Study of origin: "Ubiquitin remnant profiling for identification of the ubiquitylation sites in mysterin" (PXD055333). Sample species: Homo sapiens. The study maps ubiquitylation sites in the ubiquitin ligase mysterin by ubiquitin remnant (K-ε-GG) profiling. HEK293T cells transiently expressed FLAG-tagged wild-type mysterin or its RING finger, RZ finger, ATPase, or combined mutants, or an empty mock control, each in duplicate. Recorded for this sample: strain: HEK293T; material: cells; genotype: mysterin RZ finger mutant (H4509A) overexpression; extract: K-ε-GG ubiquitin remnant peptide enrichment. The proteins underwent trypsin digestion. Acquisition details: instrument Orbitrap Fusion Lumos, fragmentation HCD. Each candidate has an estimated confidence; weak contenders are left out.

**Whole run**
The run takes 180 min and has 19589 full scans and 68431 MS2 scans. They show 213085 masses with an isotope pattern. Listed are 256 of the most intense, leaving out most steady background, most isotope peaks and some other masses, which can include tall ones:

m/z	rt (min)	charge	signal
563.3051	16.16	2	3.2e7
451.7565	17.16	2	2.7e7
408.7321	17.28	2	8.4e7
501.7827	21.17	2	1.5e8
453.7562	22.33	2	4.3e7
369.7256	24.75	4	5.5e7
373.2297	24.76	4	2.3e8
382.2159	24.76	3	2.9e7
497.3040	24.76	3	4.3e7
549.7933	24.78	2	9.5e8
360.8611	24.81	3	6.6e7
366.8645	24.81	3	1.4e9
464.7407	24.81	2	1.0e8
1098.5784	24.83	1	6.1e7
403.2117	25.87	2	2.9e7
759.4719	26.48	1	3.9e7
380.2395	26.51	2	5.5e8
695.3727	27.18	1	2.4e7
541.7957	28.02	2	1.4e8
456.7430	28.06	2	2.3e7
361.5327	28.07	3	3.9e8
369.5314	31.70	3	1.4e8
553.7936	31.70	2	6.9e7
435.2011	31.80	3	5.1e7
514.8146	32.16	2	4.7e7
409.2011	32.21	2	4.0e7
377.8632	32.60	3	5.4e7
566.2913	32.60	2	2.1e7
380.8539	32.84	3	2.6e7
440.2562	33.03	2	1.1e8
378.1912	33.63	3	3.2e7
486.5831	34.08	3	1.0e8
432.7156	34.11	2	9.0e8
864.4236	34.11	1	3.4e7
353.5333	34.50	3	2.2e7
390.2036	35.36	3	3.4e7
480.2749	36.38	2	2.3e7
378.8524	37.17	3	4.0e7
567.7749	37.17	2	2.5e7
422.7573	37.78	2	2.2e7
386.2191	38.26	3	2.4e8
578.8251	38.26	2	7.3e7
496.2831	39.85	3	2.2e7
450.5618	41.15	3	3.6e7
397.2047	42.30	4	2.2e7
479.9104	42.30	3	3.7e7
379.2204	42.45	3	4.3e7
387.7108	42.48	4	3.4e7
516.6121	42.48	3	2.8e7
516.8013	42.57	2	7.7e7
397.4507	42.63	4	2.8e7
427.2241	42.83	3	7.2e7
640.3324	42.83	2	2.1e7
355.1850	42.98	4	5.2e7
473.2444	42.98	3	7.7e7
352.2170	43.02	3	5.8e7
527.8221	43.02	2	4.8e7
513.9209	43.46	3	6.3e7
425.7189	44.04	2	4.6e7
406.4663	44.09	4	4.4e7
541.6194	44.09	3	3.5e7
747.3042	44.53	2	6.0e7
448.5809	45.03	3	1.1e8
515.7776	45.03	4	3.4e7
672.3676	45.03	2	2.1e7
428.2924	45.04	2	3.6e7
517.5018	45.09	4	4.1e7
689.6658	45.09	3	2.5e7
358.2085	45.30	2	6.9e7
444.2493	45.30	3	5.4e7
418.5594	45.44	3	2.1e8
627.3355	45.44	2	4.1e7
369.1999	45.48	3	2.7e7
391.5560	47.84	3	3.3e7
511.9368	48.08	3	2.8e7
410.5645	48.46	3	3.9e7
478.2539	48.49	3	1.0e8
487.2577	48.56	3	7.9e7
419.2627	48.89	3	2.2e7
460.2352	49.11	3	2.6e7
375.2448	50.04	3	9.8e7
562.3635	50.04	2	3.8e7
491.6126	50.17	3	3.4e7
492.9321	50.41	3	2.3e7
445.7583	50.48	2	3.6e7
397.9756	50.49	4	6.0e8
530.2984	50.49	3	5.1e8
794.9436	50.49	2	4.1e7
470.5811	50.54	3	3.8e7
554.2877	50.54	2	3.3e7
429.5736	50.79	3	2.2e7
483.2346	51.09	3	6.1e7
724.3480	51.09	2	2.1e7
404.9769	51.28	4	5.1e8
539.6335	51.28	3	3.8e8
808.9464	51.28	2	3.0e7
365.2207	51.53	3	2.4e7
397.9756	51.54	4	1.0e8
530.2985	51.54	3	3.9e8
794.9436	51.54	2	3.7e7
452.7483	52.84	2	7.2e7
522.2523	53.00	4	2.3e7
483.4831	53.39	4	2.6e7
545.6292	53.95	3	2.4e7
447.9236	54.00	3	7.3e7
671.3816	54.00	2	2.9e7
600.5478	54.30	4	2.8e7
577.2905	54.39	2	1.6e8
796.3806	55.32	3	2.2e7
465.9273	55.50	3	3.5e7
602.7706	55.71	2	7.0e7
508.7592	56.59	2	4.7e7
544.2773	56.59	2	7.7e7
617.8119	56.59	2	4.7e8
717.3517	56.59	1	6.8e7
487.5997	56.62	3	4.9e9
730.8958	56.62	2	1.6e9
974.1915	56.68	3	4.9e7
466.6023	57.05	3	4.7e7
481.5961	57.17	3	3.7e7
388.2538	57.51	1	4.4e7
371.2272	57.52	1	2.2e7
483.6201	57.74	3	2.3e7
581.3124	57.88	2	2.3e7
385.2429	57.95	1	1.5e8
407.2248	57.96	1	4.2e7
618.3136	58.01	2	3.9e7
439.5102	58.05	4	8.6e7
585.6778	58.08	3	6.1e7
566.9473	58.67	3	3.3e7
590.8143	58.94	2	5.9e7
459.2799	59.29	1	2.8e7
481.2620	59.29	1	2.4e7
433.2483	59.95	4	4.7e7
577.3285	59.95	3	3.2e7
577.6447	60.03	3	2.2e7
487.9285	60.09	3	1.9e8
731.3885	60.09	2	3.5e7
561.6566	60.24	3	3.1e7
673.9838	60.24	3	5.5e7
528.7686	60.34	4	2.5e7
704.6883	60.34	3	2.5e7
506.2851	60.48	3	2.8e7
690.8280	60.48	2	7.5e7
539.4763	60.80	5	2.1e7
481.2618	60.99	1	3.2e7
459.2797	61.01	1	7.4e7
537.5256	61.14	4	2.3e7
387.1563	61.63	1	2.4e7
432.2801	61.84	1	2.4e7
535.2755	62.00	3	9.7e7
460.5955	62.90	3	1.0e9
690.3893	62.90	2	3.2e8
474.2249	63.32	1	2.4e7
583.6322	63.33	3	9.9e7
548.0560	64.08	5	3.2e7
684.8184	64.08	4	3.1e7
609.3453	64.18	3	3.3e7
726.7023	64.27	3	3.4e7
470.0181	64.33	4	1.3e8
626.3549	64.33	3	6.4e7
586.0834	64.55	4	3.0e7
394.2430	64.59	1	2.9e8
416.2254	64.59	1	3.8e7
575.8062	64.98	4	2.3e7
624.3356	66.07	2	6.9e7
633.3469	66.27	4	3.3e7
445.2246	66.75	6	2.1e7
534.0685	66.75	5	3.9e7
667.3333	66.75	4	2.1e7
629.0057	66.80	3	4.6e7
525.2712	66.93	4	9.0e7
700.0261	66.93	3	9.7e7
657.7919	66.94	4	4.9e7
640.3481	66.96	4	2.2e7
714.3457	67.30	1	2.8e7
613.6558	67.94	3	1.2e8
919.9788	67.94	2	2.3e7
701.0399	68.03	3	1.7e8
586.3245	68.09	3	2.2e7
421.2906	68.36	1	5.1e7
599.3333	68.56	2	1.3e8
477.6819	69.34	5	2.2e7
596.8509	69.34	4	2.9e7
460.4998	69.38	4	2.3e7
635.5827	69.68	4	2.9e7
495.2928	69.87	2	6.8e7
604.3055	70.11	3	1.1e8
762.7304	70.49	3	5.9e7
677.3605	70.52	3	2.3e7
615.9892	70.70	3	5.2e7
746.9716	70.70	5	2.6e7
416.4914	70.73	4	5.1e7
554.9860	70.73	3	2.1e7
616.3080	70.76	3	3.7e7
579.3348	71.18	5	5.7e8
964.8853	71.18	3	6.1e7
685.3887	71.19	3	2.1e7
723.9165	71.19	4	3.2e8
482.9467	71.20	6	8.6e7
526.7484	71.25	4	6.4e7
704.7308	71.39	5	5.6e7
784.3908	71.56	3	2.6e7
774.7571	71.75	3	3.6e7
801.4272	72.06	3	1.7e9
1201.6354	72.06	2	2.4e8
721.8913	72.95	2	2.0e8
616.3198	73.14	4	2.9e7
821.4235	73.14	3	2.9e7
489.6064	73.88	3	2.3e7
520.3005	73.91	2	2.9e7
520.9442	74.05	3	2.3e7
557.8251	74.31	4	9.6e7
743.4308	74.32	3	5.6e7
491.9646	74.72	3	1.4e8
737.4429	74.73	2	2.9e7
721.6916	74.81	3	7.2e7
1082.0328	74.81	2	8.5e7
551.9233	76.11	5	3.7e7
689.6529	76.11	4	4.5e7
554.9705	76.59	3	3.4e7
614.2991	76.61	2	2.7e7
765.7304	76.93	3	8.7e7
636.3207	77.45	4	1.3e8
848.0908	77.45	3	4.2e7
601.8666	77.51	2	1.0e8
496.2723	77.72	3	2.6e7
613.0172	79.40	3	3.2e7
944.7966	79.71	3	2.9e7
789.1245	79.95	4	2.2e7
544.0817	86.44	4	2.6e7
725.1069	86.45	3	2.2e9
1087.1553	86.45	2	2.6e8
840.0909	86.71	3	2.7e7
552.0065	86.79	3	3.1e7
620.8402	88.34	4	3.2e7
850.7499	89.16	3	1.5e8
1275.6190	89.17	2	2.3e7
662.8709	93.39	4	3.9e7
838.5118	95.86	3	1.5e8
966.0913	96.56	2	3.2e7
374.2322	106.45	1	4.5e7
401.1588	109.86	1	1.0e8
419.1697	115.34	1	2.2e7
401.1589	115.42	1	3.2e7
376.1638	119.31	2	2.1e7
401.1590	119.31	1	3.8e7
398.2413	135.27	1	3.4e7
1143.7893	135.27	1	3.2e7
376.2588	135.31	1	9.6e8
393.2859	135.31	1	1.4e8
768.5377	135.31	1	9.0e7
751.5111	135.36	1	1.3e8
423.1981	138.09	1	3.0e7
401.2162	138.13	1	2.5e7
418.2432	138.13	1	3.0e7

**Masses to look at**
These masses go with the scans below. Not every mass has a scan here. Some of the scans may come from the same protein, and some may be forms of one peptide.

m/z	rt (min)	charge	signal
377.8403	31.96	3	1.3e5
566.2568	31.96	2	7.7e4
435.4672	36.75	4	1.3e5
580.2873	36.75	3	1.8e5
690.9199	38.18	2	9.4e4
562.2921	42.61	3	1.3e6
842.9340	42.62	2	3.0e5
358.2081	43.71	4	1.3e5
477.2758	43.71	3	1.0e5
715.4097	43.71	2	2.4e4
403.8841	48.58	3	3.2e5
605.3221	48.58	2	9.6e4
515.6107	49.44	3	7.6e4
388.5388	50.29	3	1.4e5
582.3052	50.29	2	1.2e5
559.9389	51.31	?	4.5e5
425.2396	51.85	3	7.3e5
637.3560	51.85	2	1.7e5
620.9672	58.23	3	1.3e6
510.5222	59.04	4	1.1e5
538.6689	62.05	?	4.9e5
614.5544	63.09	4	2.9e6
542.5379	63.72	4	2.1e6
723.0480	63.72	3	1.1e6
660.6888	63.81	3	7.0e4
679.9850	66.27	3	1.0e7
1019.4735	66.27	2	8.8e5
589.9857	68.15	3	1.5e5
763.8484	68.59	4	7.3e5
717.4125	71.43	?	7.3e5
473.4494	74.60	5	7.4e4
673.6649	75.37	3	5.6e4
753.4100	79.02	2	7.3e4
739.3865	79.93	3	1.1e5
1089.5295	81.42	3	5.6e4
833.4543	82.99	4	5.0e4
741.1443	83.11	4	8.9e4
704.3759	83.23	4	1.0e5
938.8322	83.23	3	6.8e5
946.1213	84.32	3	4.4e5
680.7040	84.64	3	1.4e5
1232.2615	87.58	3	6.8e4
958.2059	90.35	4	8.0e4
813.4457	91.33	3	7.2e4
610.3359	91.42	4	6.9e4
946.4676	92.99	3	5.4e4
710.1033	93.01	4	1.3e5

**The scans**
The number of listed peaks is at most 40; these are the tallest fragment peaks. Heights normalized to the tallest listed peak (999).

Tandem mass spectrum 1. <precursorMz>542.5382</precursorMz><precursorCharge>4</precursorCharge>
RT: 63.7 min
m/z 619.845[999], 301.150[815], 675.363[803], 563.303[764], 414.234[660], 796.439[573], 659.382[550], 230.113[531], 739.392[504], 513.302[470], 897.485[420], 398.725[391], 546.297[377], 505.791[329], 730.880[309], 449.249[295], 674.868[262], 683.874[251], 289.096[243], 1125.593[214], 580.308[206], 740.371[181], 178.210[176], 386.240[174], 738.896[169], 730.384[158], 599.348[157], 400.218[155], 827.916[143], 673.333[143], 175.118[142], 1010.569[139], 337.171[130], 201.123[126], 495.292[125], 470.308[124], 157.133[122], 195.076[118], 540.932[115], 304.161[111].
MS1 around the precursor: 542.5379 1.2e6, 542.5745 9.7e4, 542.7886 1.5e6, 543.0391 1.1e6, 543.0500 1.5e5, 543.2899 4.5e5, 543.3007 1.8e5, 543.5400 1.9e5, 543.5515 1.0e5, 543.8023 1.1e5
Best hit: TQAIVC(+57.02)QQLDLTHLK(+114.04)ER, firm, 99%
Protein: ATP-binding cassette sub-family E member 1 (ABCE1, P61221)
Peak identities:
  175.118 y1 +R
  304.161 y2 +E
  546.297 y3 +K(+114.04)
  659.382 y4 +L
  796.439 y5 +H
  398.725 y5²⁺
  897.485 y6 +T
  449.249 y6²⁺
  1010.569 y7 +L
  505.791 y7²⁺
  1125.593 y8 +D
  563.303 y8²⁺
  619.845 y9²⁺ +L
  683.874 y10²⁺ +Q
  827.916 y12²⁺ +C(+57.02)Q
  230.113 b2 +TQ
  301.150 b3 +A
  414.234 b4 +I
  513.302 b5 +V
  673.333 b6 +C(+57.02)
  674.868 y10-H2O²⁺
  675.363 y10-NH3²⁺
  738.896 y11-H2O²⁺
  739.392 y11-NH3²⁺
  495.292 b5-H2O
  386.240 a4
  289.096 internal-C(+57.02)Q

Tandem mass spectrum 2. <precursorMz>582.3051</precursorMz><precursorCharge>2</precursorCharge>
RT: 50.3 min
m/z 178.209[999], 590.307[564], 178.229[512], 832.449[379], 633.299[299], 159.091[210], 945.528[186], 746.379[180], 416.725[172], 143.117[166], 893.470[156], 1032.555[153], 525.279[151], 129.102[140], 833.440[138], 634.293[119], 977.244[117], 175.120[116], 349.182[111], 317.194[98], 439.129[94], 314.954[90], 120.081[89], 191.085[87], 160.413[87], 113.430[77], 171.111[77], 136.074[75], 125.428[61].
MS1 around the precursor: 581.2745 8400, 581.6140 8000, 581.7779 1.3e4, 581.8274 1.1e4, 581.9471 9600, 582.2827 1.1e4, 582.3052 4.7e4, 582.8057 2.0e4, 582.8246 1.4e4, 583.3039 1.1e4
Best hit: MSLK(+114.04)C(+57.02)LAAR, firm, 99%
Protein: Protein fem-1 homolog B (FEM1B, Q9UK73)
Peak identities:
  175.120 y1 +R
  317.194 y3 +AA
  590.307 y5 +C(+57.02)L
  832.449 y6 +K(+114.04)
  416.725 y6²⁺
  945.528 y7 +L
  1032.555 y8 +S
  191.085 a2

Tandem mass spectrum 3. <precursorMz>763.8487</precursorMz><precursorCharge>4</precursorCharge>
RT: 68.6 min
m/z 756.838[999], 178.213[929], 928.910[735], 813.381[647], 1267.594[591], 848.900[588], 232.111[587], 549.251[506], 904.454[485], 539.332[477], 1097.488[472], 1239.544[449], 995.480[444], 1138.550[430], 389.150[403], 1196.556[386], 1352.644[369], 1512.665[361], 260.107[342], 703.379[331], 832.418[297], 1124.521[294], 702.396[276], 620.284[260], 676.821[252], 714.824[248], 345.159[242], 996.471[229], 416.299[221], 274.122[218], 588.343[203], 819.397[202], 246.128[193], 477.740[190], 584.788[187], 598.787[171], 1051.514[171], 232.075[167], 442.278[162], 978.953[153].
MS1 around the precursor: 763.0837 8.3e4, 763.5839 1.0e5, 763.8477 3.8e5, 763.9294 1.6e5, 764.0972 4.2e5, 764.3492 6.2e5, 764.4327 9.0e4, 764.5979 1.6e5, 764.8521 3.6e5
Best hit: FK(+114.04)KGDEYDVC(+57.02)AIC(+57.02)LDEYEDGDKLR, tentative, 50%; FKK(+114.04)GDEYDVC(+57.02)AIC(+57.02)LDEYEDGDKLR, tentative, 50%
Protein: E3 ubiquitin-protein ligase RNF13 (RNF13, O43567)
Peak identities for the first candidate:
  416.299 y3 +KLR
  588.343 y5 +GD
  703.379 y6 +D
  832.418 y7 +E
  995.480 y8 +Y
  1124.521 y9 +E
  1239.544 y10 +D
  620.284 y10²⁺
  1352.644 y11 +L
  676.821 y11²⁺
  1512.665 y12 +C(+57.02)
  756.838 y12²⁺
  813.381 y13²⁺ +I
  848.900 y14²⁺ +A
  928.910 y15²⁺ +C(+57.02)
  819.397 b6
  1097.488 b8 +YD
  549.251 b8²⁺
  1196.556 b9 +V
  598.787 b9²⁺
  232.075 internal-C(+57.02)A
  232.111 internal-VC(+57.02)-CO
  246.128 internal-IC(+57.02)-CO
  260.107 internal-VC(+57.02)
  274.122 internal-IC(+57.02)
  345.159 internal-C(+57.02)AI
  389.150 internal-C(+57.02)LD

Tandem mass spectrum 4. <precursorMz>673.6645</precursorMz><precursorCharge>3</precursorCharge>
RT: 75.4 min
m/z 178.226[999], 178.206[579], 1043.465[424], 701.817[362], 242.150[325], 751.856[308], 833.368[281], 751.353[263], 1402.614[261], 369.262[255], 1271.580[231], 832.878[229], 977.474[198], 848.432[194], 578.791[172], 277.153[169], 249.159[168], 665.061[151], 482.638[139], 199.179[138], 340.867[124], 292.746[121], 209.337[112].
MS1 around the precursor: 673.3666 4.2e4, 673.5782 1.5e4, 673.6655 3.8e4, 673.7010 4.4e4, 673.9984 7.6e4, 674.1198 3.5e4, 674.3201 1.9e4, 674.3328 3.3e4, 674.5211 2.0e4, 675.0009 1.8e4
Best hit: AAVLYVMDLSEQC(+57.02)GHGLR, good, 90%
Protein: GTP-binding protein 4 (GTPBP4, Q9BZE4)
Peak identities:
  1043.465 y9
  578.791 y10²⁺ +L
  1271.580 y11 +D
  1402.614 y12 +M
  701.817 y12²⁺
  751.353 y13²⁺ +V
  832.878 y14²⁺ +Y
  242.150 b3 +AAV
  751.856 y13²⁺+i

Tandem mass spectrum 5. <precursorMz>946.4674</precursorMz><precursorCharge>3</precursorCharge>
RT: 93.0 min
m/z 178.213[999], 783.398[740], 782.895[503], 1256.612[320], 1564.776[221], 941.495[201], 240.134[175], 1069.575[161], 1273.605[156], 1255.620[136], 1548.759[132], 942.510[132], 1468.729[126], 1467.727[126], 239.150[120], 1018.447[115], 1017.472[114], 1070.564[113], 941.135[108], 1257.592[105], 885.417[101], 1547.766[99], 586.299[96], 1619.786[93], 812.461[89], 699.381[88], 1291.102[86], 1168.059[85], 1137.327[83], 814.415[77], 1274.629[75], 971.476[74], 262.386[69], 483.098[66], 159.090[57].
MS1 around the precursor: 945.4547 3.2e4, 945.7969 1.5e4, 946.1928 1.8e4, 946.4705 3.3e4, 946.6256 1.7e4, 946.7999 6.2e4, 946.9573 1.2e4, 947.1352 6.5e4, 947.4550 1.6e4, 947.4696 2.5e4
Best hit: QKPNLGK(+114.04)YDDPPDWQEILTYFR, good, 90%
Protein: ATP-binding cassette sub-family E member 1 (ABCE1, P61221)
Peak identities:
  586.299 y4
  699.381 y5 +L
  812.461 y6 +I
  941.495 y7 +E
  1069.575 y8 +Q
  1564.776 y12
  782.895 y12²⁺
  1291.102 y20²⁺
  1273.605 b10
  1467.727 b12 +PP
  1547.766 y12-NH3
  239.150 b2-H2O
  240.134 b2-NH3
  1255.620 b10-H2O
  1256.612 b10-NH3
  1168.059 b19-H2O²⁺
  159.090 immonium W
  783.398 y12²⁺+i
  1468.729 b12+i
  1548.759 y12-NH3+i

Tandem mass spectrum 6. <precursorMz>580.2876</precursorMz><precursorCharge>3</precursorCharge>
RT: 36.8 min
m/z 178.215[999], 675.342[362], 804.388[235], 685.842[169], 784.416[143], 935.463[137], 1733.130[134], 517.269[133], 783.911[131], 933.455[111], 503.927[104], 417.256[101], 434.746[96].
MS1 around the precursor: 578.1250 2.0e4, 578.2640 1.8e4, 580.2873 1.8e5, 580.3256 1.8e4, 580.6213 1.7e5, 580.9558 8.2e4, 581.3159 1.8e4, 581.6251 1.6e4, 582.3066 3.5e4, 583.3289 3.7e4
Best hit: DGPVRPQNAEEEK(+114.04)R, good, 90%
Protein: Zinc transporter SLC39A7 (SLC39A7, Q92504)
Peak identities:
  417.256 y2 +K(+114.04)R
  675.342 y4 +EE
  804.388 y5 +E
  685.842 y10²⁺
  783.911 y12²⁺ +PV
  935.463 b9
  784.416 y12²⁺+i

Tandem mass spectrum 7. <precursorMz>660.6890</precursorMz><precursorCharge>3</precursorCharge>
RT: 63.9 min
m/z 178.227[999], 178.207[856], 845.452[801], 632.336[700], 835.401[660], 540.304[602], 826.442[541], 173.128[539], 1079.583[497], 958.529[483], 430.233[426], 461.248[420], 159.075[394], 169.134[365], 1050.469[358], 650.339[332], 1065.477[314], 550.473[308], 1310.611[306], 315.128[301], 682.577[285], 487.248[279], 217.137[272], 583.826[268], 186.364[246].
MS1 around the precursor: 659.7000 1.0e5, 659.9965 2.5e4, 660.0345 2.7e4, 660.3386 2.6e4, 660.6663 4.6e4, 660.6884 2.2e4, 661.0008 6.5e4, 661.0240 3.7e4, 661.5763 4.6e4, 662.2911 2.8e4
Best hit: SLQSALDVSPK(+114.04)HVLSER, good, 90%
Protein: Serine/threonine-protein kinase VRK3 (VRK3, Q8IV63)
Peak identities:
  1079.583 y8
  540.304 y8²⁺
  583.826 y9²⁺ +S
  826.442 y14²⁺
  487.248 b5
  173.128 a2

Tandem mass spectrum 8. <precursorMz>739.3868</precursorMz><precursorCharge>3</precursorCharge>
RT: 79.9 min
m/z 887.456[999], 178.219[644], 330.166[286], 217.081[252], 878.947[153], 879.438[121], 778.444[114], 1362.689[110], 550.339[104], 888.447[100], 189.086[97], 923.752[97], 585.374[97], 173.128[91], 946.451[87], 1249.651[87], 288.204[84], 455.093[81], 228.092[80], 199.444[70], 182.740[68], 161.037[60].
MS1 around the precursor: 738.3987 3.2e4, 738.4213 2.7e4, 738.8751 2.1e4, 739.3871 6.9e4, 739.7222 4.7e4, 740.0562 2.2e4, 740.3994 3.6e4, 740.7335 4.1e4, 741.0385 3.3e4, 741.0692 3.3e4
Best hit: SELLPAGWNNNK(+114.04)DLYVLR, good, 90%
Protein: Proteasome inhibitor PI31 subunit (PSMF1, Q92530)
Peak identities:
  288.204 y2 +LR
  550.339 y4 +YV
  778.444 y6 +DL
  1362.689 y10
  887.456 y14²⁺
  217.081 b2 +SE
  330.166 b3 +L
  878.947 y14-NH3²⁺
  189.086 a2

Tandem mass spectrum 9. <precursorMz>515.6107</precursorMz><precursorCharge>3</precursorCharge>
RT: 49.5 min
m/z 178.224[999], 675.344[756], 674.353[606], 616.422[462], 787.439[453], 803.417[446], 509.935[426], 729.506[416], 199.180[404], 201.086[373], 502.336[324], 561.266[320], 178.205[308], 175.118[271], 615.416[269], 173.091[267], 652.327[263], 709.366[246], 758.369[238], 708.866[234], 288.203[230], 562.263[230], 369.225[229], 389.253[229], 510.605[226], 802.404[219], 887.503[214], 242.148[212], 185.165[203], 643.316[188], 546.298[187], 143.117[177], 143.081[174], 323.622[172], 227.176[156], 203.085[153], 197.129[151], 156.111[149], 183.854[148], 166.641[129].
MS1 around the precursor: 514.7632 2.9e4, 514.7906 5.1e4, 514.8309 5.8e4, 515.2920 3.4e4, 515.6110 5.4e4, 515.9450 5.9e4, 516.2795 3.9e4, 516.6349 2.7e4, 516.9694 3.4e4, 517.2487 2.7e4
Best hit: KLEELEKEEELR, good, 90%
Protein: GTP-binding protein 4 (GTPBP4, Q9BZE4)
Peak identities:
  175.118 y1 +R
  288.203 y2 +L
  546.298 y4 +EE
  675.344 y5 +E
  803.417 y6 +K
  652.327 y10²⁺
  708.866 y11²⁺ +L
  643.316 y10-H2O²⁺
  509.935 precursor-NH3³⁺
  709.366 y11²⁺+i

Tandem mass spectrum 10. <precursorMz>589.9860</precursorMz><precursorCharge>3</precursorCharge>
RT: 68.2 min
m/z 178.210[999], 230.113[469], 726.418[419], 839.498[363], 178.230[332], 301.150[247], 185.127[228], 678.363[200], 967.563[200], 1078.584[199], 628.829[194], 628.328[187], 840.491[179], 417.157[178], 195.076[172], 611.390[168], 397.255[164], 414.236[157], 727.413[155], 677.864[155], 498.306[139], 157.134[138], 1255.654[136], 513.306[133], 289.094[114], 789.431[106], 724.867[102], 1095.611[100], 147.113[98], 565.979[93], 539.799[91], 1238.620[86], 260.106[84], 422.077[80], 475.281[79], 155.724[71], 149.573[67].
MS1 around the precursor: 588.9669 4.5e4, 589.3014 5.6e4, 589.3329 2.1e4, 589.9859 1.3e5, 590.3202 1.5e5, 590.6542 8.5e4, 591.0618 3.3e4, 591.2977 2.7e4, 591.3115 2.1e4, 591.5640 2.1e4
Relative to scan 1, this peptide measures about 399.19 Da lighter. Shared peaks include that scan's b2, b3, b4 and b5. Moved by the same mass: scan 1's y3 to 147.113 (y1 here), y5 to 397.255 (y3 here), y6 to 498.306 (y4 here), y7 to 611.390 (y5 here), y8 to 726.418 (y6 here).
Best hit: TQAIVC(+57.02)QQLDLTHLK, firm, 99%
Protein: ATP-binding cassette sub-family E member 1 (ABCE1, P61221)
Peak identities:
  147.113 y1 +K
  397.255 y3 +HL
  498.306 y4 +T
  611.390 y5 +L
  726.418 y6 +D
  839.498 y7 +L
  967.563 y8 +Q
  1095.611 y9 +Q
  1255.654 y10 +C(+57.02)
  628.328 y10²⁺
  677.864 y11²⁺ +V
  230.113 b2 +TQ
  301.150 b3 +A
  414.236 b4 +I
  513.306 b5 +V
  475.281 y8-H2O²⁺
  1078.584 y9-NH3
  539.799 y9-NH3²⁺
  1238.620 y10-NH3
  157.134 internal-AI-CO
  185.127 internal-AI
  260.106 internal-VC(+57.02)
  417.157 internal-C(+57.02)QQ
  628.829 y10²⁺+i
  678.363 y11²⁺+i

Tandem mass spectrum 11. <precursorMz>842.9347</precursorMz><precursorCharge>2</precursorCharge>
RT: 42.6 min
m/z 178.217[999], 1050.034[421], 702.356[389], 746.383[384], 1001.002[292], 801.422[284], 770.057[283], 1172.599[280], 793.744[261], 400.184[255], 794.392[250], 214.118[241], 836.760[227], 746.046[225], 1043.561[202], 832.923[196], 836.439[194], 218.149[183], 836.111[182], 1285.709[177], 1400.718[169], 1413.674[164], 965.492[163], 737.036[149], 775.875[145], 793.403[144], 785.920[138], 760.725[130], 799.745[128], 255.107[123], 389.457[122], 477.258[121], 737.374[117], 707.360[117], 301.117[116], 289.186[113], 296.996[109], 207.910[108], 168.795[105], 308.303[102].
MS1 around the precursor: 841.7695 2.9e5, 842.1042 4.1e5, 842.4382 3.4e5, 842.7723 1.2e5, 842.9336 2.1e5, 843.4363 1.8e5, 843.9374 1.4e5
Best hit: VNADIEK(+114.04)VNQNQAK, firm, 99%
Protein: Sterol-4-alpha-carboxylate 3-dehydrogenase, decarboxylating (NSDHL, Q15738)
Peak identities:
  218.149 y2 +AK
  702.356 y6
  801.422 y7 +V
  1043.561 y8 +K(+114.04)
  1172.599 y9 +E
  1400.718 y11 +DI
  793.403 y13²⁺ +NA
  214.118 b2 +VN
  400.184 b4 +AD
  301.117 internal-NAD

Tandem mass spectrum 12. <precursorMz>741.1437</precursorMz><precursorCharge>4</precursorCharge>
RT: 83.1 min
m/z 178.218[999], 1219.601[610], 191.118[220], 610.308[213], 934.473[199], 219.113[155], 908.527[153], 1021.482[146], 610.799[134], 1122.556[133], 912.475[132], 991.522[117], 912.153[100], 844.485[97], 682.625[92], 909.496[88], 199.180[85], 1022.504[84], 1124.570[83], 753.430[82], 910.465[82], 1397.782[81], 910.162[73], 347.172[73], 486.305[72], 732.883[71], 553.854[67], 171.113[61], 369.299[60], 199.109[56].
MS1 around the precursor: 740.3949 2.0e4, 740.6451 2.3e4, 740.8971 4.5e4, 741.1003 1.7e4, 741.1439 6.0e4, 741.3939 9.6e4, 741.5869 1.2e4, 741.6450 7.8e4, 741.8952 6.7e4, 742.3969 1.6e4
Best hit: FAQDFLIRPIGEK(+114.04)LPTSGGC(+57.02)SALELK, good, 90%
Protein: Arsenite methyltransferase (AS3MT, Q9HBK9)
Peak identities:
  934.473 y9
  1021.482 y10 +S
  1122.556 y11 +T
  1219.601 y12 +P
  610.308 y12²⁺
  219.113 b2 +FA
  347.172 b3 +Q
  991.522 b8
  191.118 a2
  171.113 internal-IG
  199.109 internal-PT

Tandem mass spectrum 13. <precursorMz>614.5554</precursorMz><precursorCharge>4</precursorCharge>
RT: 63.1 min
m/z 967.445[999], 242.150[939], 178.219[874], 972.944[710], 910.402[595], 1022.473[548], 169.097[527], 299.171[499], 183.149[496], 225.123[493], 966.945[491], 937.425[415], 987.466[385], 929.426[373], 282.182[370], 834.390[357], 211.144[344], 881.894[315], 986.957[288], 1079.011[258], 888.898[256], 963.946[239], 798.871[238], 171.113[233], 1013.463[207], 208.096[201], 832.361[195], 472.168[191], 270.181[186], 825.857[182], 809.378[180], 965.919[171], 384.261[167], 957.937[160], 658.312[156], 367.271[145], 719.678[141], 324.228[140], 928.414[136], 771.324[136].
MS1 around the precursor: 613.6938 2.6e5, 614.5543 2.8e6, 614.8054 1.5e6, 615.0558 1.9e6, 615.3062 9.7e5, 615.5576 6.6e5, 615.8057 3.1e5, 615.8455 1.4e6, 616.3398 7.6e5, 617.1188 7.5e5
Best hit: VALQAEKMNHHPEWFNVYNK, speculative, 30%; anything else, fair, 70%
Protein: Pterin-4-alpha-carbinolamine dehydratase 2 (PCBD2, Q9H0N5), if the peptide is right
Peak identities:
  986.957 y15²⁺
  658.312 y15³⁺
  1022.473 y16²⁺ +A
  171.113 b2 +VA
  966.945 b16²⁺
  1013.463 y16-H2O²⁺
  967.445 b16²⁺+i
  987.466 y15²⁺+i

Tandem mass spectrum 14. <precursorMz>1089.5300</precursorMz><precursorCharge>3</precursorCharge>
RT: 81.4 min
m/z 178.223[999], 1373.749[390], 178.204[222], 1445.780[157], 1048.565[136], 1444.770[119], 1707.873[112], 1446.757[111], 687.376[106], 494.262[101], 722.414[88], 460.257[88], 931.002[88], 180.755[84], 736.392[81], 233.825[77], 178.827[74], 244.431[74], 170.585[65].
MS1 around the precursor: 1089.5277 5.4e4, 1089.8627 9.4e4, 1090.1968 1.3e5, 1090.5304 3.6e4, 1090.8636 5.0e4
Best hit: MEDPGSVLSTAC(+57.02)GTPGYVAPEVLAQK(+114.04)PYSK, tentative, 60%; anything else, tentative, 40%
Protein: Calcium/calmodulin-dependent protein kinase type 1 (CAMK1, Q14012), if the peptide is right
Peak identities:
  494.262 y4
  736.392 y5 +K(+114.04)
  1048.565 y8 +LAQ
  1373.749 y11 +PEV
  687.376 y11²⁺
  1444.770 y12 +A
  931.002 y16²⁺
  1445.780 y12+i

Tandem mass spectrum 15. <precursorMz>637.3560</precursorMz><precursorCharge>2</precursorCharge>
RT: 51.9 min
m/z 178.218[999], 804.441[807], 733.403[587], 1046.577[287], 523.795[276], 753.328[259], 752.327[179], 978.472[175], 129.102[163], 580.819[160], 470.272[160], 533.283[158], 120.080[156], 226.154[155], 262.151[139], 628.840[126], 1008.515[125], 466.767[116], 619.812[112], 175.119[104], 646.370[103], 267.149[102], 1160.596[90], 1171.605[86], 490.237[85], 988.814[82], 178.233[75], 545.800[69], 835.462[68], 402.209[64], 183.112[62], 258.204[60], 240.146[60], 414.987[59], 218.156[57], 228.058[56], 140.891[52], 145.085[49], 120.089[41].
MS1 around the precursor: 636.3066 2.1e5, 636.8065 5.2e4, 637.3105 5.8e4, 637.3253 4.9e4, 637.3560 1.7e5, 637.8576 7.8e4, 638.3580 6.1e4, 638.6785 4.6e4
Best hit: LNK(+114.04)ASINMLR, firm, 99%
Protein: Large ribosomal subunit protein uL30 (RPL7, P18124)
Peak identities:
  175.119 y1 +R
  533.283 y4 +NML
  646.370 y5 +I
  733.403 y6 +S
  804.441 y7 +A
  1046.577 y8 +K(+114.04)
  523.795 y8²⁺
  580.819 y9²⁺ +N
  470.272 b3 +LNK(+114.04)
  628.840 precursor-NH3²⁺

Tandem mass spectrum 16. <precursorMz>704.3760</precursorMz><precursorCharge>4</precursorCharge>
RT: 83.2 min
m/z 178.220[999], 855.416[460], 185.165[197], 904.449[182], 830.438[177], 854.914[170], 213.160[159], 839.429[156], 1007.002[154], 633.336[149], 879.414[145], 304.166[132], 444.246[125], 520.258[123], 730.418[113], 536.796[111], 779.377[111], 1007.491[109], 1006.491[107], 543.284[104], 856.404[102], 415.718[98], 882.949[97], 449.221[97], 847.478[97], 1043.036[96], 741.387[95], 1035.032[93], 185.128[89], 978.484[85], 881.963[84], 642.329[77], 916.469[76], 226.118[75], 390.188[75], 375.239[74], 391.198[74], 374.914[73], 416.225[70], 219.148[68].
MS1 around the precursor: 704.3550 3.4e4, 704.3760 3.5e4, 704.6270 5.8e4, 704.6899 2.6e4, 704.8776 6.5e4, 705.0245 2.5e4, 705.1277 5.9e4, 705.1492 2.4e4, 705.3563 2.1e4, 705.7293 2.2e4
Best hit: VIVFDGVPSK(+114.04)NTVANSPQTLLAGMNK, good, 90%
Protein: ATP-binding cassette sub-family E member 1 (ABCE1, P61221)
Peak identities:
  449.221 y4
  520.258 y5 +A
  633.336 y6 +L
  847.478 y8 +TL
  536.796 y10²⁺ +PQ
  1043.036 y19²⁺
  213.160 b2 +VI
  730.418 b7
  1035.032 b19²⁺
  830.438 y8-NH3
  415.718 y8-NH3²⁺
  185.165 a2
  741.387 internal-PSK(+114.04)NTV

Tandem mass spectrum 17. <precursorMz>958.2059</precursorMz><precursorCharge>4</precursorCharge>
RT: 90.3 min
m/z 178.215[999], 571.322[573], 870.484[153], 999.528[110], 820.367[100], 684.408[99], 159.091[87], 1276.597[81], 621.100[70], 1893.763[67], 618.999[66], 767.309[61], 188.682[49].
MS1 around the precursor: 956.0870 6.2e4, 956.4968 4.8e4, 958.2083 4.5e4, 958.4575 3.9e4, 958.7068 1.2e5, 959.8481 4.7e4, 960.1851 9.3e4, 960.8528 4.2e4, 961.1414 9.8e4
Best hit: MSMK(+114.04)EVDEQMLNVQNK(+114.04)NSSYFVEWIPNNVK, speculative, 35%; anything else, fair, 65%
Protein: Tubulin beta chain (TUBB, P07437) (or a close relative), if the peptide is right
Peak identities:
  571.322 y5
  684.408 y6 +I
  870.484 y7 +W
  999.528 y8 +E
  820.367 b6
  159.091 immonium W

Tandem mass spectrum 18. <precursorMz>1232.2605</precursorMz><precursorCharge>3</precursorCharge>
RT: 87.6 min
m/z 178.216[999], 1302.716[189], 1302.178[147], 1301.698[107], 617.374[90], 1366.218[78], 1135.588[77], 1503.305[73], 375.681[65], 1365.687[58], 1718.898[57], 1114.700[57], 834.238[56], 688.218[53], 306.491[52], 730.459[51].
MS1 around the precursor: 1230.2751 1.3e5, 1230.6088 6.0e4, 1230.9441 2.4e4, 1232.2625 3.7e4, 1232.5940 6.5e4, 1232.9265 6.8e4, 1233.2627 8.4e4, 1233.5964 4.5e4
Best hit: EAESC(+57.02)DC(+57.02)LQGFQLTHSLGGGTGSGMGTLLISK(+114.04)IR, speculative, 30%; EAESC(+57.02)DC(+57.02)LQGFQLTHSLGGGTGSGMGTLLLSK(+114.04)IR, speculative, 30%; anything else, tentative, 40%
Protein: Tubulin beta chain (TUBB, P07437) (or a close relative), if the peptide is right
Peak identities for the first candidate:
  617.374 y4
  730.459 y5 +I
  1114.700 y9
  1301.698 y25²⁺
  834.238 b7-H2O

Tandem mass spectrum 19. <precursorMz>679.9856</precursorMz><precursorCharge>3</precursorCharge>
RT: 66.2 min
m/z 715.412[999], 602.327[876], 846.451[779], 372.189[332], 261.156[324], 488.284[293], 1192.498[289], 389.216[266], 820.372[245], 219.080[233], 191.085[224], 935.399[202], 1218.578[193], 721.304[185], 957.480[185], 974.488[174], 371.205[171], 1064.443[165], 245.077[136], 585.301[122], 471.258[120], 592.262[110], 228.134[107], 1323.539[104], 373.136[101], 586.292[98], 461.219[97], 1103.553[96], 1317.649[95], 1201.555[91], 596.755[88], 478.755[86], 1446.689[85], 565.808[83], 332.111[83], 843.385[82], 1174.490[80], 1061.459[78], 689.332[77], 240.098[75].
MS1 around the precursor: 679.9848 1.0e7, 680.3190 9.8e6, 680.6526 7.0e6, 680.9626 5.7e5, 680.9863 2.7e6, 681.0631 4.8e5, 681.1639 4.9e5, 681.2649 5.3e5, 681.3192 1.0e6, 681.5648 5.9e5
Best hit: MSMK(+114.04)EVDEQMLNVQNK, firm, 99%
Protein: Tubulin beta chain (TUBB, P07437) (or a close relative)
Peak identities:
  261.156 y2 +NK
  389.216 y3 +Q
  488.284 y4 +V
  602.327 y5 +N
  715.412 y6 +L
  846.451 y7 +M
  1103.553 y9 +EQ
  1218.578 y10 +D
  1317.649 y11 +V
  1446.689 y12 +E
  219.080 b2 +MS
  592.262 b4 +MK(+114.04)
  721.304 b5 +E
  820.372 b6 +V
  935.399 b7 +D
  1064.443 b8 +E
  1192.498 b9 +Q
  596.755 b9²⁺
  1323.539 b10 +M
  371.205 y3-H2O
  372.189 y3-NH3
  471.258 y4-NH3
  585.301 y5-NH3
  957.480 y8-NH3
  1201.555 y10-NH3
  332.111 b3-H2O
  1174.490 b9-H2O
  191.085 a2
  228.134 internal-LN
  245.077 internal-DE
  373.136 internal-DEQ
  461.219 internal-SMK(+114.04)

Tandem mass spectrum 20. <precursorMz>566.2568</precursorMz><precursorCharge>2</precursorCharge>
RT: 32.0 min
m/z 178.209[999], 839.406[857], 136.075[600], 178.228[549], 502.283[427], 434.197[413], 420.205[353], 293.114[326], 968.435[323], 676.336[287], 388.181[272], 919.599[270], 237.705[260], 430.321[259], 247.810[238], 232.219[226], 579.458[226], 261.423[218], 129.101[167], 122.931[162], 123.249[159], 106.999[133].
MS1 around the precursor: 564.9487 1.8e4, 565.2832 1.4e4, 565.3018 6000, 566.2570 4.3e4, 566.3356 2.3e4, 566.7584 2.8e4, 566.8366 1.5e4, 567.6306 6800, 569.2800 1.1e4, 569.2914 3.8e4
Best hit: YEYK(+114.04)DGSR, firm, 99%
Protein: Proteasome inhibitor PI31 subunit (PSMF1, Q92530)
Peak identities:
  434.197 y4
  676.336 y5 +K(+114.04)
  839.406 y6 +Y
  420.205 y6²⁺
  968.435 y7 +E
  293.114 b2 +YE
  136.075 immonium Y

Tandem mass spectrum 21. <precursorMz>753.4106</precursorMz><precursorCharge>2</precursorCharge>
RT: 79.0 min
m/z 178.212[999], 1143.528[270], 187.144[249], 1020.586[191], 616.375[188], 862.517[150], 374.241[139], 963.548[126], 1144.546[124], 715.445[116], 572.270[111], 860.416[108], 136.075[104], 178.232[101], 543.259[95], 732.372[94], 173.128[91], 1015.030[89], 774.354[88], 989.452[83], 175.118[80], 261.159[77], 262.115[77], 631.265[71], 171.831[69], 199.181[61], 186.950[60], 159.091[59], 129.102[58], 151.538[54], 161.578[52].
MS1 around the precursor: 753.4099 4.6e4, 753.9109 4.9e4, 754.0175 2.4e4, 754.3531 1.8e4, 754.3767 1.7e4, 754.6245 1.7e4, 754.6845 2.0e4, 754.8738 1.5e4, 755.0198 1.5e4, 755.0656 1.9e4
Best hit: (-17.03)-QIFNGTFVK(+114.04)LNK, firm, 99%
Protein: Large ribosomal subunit protein uL30 (RPL7, P18124)
Peak identities:
  261.159 y2 +NK
  374.241 y3 +L
  616.375 y4 +K(+114.04)
  715.445 y5 +V
  862.517 y6 +F
  963.548 y7 +T
  1020.586 y8 +G
  543.259 b5
  129.102 y1-H2O
  774.354 b7-NH3

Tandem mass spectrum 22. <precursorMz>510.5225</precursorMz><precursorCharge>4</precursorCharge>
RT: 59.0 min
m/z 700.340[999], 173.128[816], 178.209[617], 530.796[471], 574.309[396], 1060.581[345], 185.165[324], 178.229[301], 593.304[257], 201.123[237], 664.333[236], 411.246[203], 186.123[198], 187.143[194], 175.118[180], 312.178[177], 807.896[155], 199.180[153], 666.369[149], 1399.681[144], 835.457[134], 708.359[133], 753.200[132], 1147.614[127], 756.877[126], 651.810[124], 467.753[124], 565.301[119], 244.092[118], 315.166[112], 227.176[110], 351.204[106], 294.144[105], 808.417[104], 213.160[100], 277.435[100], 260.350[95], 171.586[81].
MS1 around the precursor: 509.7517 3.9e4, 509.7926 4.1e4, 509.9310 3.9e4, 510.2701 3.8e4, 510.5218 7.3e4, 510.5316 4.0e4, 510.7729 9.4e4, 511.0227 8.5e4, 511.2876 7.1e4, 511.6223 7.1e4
Best hit: VINVTLPDEK(+114.04)QNYVHR, firm, 99%
Protein: ATP-dependent RNA helicase DDX1 (DDX1, Q92499)
Peak identities:
  175.118 y1 +R
  312.178 y2 +H
  411.246 y3 +V
  574.309 y4 +Y
  651.810 y9²⁺
  1399.681 y10 +P
  700.340 y10²⁺
  756.877 y11²⁺ +L
  213.160 b2 +VI
  835.457 b8-NH3
  185.165 a2
  315.166 internal-NVT

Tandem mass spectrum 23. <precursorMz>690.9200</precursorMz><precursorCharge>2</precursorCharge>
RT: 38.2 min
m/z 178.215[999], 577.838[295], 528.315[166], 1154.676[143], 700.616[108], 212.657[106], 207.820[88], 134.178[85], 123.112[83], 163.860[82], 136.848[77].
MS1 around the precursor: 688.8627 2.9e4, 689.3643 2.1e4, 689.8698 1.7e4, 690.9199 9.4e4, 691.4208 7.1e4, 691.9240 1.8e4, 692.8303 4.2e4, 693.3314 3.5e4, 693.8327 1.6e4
Best hit: ILAGK(+114.04)QKPNLGK, speculative, 30%; ILAGKQK(+114.04)PNLGK, speculative, 30%; anything else, tentative, 40%
Protein: ATP-binding cassette sub-family E member 1 (ABCE1, P61221), if the peptide is right
Peak identities for the first candidate:
  528.315 y5
  1154.676 y10
  577.838 y10²⁺

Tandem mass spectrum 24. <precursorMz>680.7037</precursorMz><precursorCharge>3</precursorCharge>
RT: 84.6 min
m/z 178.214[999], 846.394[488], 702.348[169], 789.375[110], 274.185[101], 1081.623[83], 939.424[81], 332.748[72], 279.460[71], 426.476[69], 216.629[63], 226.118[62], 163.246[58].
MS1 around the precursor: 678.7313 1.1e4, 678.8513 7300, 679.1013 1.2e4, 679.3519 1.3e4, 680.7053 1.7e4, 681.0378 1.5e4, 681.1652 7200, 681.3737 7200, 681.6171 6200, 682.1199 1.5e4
Best hit: ELK(+114.04)AVLLEALGSPSEDVR, good, 90%
Protein: Cullin-associated NEDD8-dissociated protein 2 (CAND2, O75155)
Peak identities:
  274.185 y2 +VR
  702.348 y6
  789.375 y7 +S
  846.394 y8 +G
  1081.623 b9

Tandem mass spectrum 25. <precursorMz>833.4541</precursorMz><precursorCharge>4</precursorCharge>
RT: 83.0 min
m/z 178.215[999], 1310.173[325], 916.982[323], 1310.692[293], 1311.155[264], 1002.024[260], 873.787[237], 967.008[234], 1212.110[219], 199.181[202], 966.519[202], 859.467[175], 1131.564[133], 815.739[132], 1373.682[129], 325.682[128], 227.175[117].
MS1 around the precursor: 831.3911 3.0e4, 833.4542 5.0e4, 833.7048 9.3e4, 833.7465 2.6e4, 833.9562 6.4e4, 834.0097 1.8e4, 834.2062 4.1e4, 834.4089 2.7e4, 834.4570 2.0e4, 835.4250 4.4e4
Best hit: LISLLTAPVYEQAVDGGPGLHK(+114.04)QVFHSLAR, tentative, 60%; anything else, tentative, 40%
Protein: Cullin-associated NEDD8-dissociated protein 2 (CAND2, O75155), if the peptide is right
Peak identities:
  859.467 y15²⁺
  916.982 y16²⁺ +D
  966.519 y17²⁺ +V
  1002.024 y18²⁺ +A
  1212.110 y21²⁺ +YEQ
  1310.173 y23²⁺ +PV
  873.787 y23³⁺
  227.175 b2 +LI
  199.181 a2

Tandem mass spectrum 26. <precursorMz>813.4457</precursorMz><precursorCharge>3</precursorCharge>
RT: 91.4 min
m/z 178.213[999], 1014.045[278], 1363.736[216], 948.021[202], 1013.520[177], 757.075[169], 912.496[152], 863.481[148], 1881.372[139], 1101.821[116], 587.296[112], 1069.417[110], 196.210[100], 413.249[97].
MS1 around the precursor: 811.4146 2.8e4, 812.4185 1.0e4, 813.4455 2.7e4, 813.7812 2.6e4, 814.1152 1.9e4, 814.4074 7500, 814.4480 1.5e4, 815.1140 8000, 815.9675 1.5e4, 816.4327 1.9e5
Best hit: GLK(+114.04)MAVTFIGNSTAIQELFKR, tentative, 60%; anything else, tentative, 40%
Protein: Tubulin beta chain (TUBB, P07437), if the peptide is right
Peak identities:
  1363.736 y12
  912.496 y16²⁺
  948.021 y17²⁺ +A
  413.249 b3 +GLK(+114.04)

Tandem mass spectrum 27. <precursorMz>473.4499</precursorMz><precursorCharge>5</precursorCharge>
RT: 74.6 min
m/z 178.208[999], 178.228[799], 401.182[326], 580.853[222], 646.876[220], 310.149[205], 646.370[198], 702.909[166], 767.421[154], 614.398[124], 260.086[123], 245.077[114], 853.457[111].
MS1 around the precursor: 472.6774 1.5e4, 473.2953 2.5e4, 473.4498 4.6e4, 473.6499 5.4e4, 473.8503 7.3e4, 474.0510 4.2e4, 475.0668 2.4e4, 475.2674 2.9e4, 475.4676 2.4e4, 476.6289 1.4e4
Best hit: VWDAVSGDELMTLAHK(+114.04)HIVK, fair, 65%; VWDAVSGDELMTLAHKHIVK(+114.04), speculative, 25%
Protein: Serine-threonine kinase receptor-associated protein (STRAP, Q9Y3F4)
Peak identities for the first candidate:
  580.853 y9²⁺
  646.370 y10²⁺ +M
  702.909 y11²⁺ +L
  767.421 y12²⁺ +E
  853.457 y14²⁺ +GD
  401.182 b3 +VWD
  260.086 internal-SGD
  646.876 y10²⁺+i

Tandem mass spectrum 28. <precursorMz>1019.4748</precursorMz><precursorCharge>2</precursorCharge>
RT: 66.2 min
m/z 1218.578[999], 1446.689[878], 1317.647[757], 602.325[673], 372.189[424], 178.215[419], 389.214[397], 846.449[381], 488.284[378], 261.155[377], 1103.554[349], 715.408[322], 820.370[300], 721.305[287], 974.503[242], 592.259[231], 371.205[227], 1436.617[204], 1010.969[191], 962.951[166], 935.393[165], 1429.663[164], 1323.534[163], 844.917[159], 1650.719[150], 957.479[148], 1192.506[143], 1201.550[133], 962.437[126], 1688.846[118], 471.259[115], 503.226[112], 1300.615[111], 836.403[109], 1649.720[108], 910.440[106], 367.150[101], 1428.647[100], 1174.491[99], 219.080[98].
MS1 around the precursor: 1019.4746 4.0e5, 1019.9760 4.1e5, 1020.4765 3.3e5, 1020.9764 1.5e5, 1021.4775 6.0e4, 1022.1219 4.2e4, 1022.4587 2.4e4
Same neutral mass as scan 19, in a different charge state and at about the same time. Shared peaks include scan 19's y4, y5, y6, y7, y9, y10, y11 and y12.
Best hit: MSMK(+114.04)EVDEQMLNVQNK, firm, 99%
Protein: Tubulin beta chain (TUBB, P07437) (or a close relative)
Peak identities:
  261.155 y2 +NK
  389.214 y3 +Q
  488.284 y4 +V
  602.325 y5 +N
  715.408 y6 +L
  846.449 y7 +M
  974.503 y8 +Q
  1103.554 y9 +E
  1218.578 y10 +D
  1317.647 y11 +V
  1446.689 y12 +E
  844.917 y13²⁺ +K(+114.04)
  910.440 y14²⁺ +M
  219.080 b2 +MS
  592.259 b4 +MK(+114.04)
  721.305 b5 +E
  820.370 b6 +V
  935.393 b7 +D
  1192.506 b9 +EQ
  1323.534 b10 +M
  1436.617 b11 +L
  1649.720 b13 +NV
  371.205 y3-H2O
  372.189 y3-NH3
  471.259 y4-NH3
  957.479 y8-NH3
  1201.550 y10-NH3
  1300.615 y11-NH3
  1429.663 y12-NH3
  836.403 y13-NH3²⁺
  1174.491 b9-H2O
  1010.969 precursor-NH3²⁺
  503.226 internal-MK(+114.04)E
  1650.719 b13+i

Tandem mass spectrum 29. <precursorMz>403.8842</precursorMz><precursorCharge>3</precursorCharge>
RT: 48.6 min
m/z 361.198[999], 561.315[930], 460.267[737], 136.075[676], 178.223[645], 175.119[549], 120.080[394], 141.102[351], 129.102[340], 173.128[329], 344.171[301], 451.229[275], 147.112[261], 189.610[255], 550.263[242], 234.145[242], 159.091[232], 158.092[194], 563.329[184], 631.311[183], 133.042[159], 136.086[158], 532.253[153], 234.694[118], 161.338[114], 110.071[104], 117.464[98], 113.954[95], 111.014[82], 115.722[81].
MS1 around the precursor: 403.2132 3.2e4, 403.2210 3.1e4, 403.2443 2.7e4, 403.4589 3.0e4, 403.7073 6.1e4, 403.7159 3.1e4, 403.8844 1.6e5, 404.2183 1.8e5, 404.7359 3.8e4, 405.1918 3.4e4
Best hit: K(+114.04)YGSVTVWR, firm, 99%
Protein: Serine/threonine-protein phosphatase 4 catalytic subunit (PPP4C, P60510)
Peak identities:
  175.119 y1 +R
  361.198 y2 +W
  460.267 y3 +V
  561.315 y4 +T
  550.263 b4
  158.092 y1-NH3
  344.171 y2-NH3
  532.253 b4-H2O
  136.075 immonium Y
  159.091 immonium W

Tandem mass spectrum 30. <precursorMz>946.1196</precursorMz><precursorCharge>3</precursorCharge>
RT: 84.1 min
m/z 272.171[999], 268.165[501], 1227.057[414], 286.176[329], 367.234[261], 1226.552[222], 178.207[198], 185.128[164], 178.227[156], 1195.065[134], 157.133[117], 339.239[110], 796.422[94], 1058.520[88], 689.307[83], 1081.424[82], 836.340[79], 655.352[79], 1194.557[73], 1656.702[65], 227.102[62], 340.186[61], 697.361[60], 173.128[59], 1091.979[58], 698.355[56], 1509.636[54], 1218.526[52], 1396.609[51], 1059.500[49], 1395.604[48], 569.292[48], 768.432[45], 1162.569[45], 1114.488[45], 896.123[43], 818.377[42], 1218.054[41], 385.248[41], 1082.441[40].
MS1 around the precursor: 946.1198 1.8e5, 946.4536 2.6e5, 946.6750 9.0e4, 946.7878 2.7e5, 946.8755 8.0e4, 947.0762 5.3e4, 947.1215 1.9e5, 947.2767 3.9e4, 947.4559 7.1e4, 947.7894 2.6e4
Best hit: ALTVPELTQQVFDAK(+114.04)NMM(+15.99)AAC(+57.02)DPR, good, 85%; anything else, speculative, 15%
Protein: Tubulin beta chain (TUBB, P07437)
Peak identities:
  272.171 y2 +PR
  689.307 y6
  836.340 y7 +M(+15.99)
  1081.424 y9 +NM
  1509.636 y12 +DAK(+114.04)
  1656.702 y13 +F
  1226.552 y20²⁺
  185.128 b2 +AL
  286.176 b3 +T
  385.248 b4 +V
  1194.557 y20-CH4SO²⁺
  1218.054 y20-NH3²⁺
  268.165 b3-H2O
  367.234 b4-H2O
  157.133 a2
  227.102 internal-PE
  340.186 internal-PEL
  569.292 internal-PELTQ
  1195.065 y20-CH4SO²⁺+i
  1227.057 y20²⁺+i

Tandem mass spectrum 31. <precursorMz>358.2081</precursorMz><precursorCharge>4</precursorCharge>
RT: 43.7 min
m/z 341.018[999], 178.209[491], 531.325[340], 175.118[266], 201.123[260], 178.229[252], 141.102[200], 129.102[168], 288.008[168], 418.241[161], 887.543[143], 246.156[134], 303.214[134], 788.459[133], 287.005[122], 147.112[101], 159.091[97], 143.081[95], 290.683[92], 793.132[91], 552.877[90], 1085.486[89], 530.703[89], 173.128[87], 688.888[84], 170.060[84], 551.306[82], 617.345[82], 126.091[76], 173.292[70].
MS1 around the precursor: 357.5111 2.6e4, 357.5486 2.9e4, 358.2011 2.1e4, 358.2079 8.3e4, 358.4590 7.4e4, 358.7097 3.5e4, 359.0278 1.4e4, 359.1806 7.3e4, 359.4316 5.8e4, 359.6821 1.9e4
Best hit: AAK(+114.04)GTVGSILDRK, firm, 99%
Protein: ATP-binding cassette sub-family E member 1 (ABCE1, P61221)
Peak identities:
  147.112 y1 +K
  303.214 y2 +R
  418.241 y3 +D
  531.325 y4 +L
  788.459 y7 +GSI
  143.081 b2 +AA
  129.102 y1-H2O

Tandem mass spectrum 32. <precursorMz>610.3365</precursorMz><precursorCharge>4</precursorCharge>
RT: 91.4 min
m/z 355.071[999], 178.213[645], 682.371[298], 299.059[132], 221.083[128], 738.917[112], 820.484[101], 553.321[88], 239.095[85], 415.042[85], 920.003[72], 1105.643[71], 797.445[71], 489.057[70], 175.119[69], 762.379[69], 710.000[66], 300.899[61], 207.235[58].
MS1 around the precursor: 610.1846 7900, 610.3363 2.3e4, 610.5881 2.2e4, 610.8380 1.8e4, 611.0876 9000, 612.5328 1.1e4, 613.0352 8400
Best hit: GLK(+114.04)MAVTFIGNSTAIQELFKR, tentative, 60%; anything else, tentative, 40%
Protein: Tubulin beta chain (TUBB, P07437), if the peptide is right
Peak identities:
  175.119 y1 +R
  1105.643 y9
  553.321 y9²⁺
  682.371 y12²⁺ +GNS
  738.917 y13²⁺ +I
  797.445 b7-H2O

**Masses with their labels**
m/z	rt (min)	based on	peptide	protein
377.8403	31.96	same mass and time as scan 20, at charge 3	YEYK(+114.04)DGSR	PSMF1
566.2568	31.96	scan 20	YEYK(+114.04)DGSR	PSMF1
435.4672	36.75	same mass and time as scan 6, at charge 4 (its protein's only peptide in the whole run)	DGPVRPQNAEEEK(+114.04)R	SLC39A7 (rests on one peptide)
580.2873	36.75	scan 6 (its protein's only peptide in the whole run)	DGPVRPQNAEEEK(+114.04)R	SLC39A7 (rests on one peptide)
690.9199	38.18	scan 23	ILAGK(+114.04)QKPNLGK (only a guess)	ABCE1, if the peptide is right
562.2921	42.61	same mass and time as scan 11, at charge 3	VNADIEK(+114.04)VNQNQAK	NSDHL
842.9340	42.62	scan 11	VNADIEK(+114.04)VNQNQAK	NSDHL
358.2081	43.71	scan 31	AAK(+114.04)GTVGSILDRK	ABCE1
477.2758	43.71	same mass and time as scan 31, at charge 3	AAK(+114.04)GTVGSILDRK	ABCE1
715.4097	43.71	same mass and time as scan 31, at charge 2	AAK(+114.04)GTVGSILDRK	ABCE1
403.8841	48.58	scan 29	K(+114.04)YGSVTVWR	PPP4C
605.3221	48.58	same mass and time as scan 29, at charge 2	K(+114.04)YGSVTVWR	PPP4C
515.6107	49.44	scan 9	KLEELEKEEELR	GTPBP4
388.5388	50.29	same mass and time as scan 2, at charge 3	MSLK(+114.04)C(+57.02)LAAR	FEM1B
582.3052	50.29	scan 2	MSLK(+114.04)C(+57.02)LAAR	FEM1B
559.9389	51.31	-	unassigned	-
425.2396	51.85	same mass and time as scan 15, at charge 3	LNK(+114.04)ASINMLR	RPL7
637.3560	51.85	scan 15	LNK(+114.04)ASINMLR	RPL7
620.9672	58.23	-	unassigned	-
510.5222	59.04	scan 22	VINVTLPDEK(+114.04)QNYVHR	DDX1
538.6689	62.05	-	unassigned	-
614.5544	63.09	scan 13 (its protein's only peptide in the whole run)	VALQAEKMNHHPEWFNVYNK (only a guess)	PCBD2, if the peptide is right (rests on one peptide)
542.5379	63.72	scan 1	TQAIVC(+57.02)QQLDLTHLK(+114.04)ER	ABCE1
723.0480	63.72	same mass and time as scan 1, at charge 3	TQAIVC(+57.02)QQLDLTHLK(+114.04)ER	ABCE1
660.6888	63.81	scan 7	SLQSALDVSPK(+114.04)HVLSER	VRK3
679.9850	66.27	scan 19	MSMK(+114.04)EVDEQMLNVQNK	TUBB (or a close relative)
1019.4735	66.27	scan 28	MSMK(+114.04)EVDEQMLNVQNK	TUBB (or a close relative)
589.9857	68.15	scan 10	TQAIVC(+57.02)QQLDLTHLK	ABCE1
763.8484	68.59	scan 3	FK(+114.04)KGDEYDVC(+57.02)AIC(+57.02)LDEYEDGDKLR (site uncertain)	RNF13
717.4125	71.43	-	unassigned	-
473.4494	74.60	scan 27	VWDAVSGDELMTLAHK(+114.04)HIVK (site uncertain)	STRAP
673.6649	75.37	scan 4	AAVLYVMDLSEQC(+57.02)GHGLR	GTPBP4
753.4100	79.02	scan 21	(-17.03)-QIFNGTFVK(+114.04)LNK	RPL7
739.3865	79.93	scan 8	SELLPAGWNNNK(+114.04)DLYVLR	PSMF1
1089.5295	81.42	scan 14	MEDPGSVLSTAC(+57.02)GTPGYVAPEVLAQK(+114.04)PYSK (uncertain)	CAMK1, if the peptide is right
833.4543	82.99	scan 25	LISLLTAPVYEQAVDGGPGLHK(+114.04)QVFHSLAR (uncertain)	CAND2, if the peptide is right
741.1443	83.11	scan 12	FAQDFLIRPIGEK(+114.04)LPTSGGC(+57.02)SALELK	AS3MT
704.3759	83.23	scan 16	VIVFDGVPSK(+114.04)NTVANSPQTLLAGMNK	ABCE1
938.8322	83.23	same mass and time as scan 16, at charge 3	VIVFDGVPSK(+114.04)NTVANSPQTLLAGMNK	ABCE1
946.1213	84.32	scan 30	ALTVPELTQQVFDAK(+114.04)NMM(+15.99)AAC(+57.02)DPR	TUBB
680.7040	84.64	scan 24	ELK(+114.04)AVLLEALGSPSEDVR	CAND2
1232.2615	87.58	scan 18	EAESC(+57.02)DC(+57.02)LQGFQLTHSLGGGTGSGMGTLLISK(+114.04)IR (only a guess)	TUBB (or a close relative), if the peptide is right
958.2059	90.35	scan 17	MSMK(+114.04)EVDEQMLNVQNK(+114.04)NSSYFVEWIPNNVK (only a guess)	TUBB (or a close relative), if the peptide is right
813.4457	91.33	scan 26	GLK(+114.04)MAVTFIGNSTAIQELFKR (uncertain)	TUBB, if the peptide is right
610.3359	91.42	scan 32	GLK(+114.04)MAVTFIGNSTAIQELFKR (uncertain)	TUBB, if the peptide is right
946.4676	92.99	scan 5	QKPNLGK(+114.04)YDDPPDWQEILTYFR	ABCE1
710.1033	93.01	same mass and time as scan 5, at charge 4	QKPNLGK(+114.04)YDDPPDWQEILTYFR	ABCE1

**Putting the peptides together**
- Scans 1, 5, 10, 16 and 31: 5 peptides of ATP-binding cassette sub-family E member 1 (ABCE1, P61221). These scans cover residues 127-148, 179-191, 196-212 and 532-557 of its 599 residues. Scan 23 may belong here too.
- Scans 4 and 9: 2 peptides of GTP-binding protein 4 (GTPBP4, Q9BZE4). These scans cover residues 249-266 and 449-460 of its 634 residues.
- Scans 8 and 20: 2 peptides of Proteasome inhibitor PI31 subunit (PSMF1, Q92530). These scans cover residues 51-76 of its 271 residues.
- Scans 15 and 21: 2 peptides of Large ribosomal subunit protein uL30 (RPL7, P18124). These scans cover residues 116-134 of its 248 residues.
- Scans 19, 28 and 30: 2 peptides of Tubulin beta chain (TUBB, P07437). These scans cover residues 283-306 and 321-336 of its 444 residues. 1 of the peptides could also come from a close relative. Scans 17, 18, 26 and 32 may belong here too.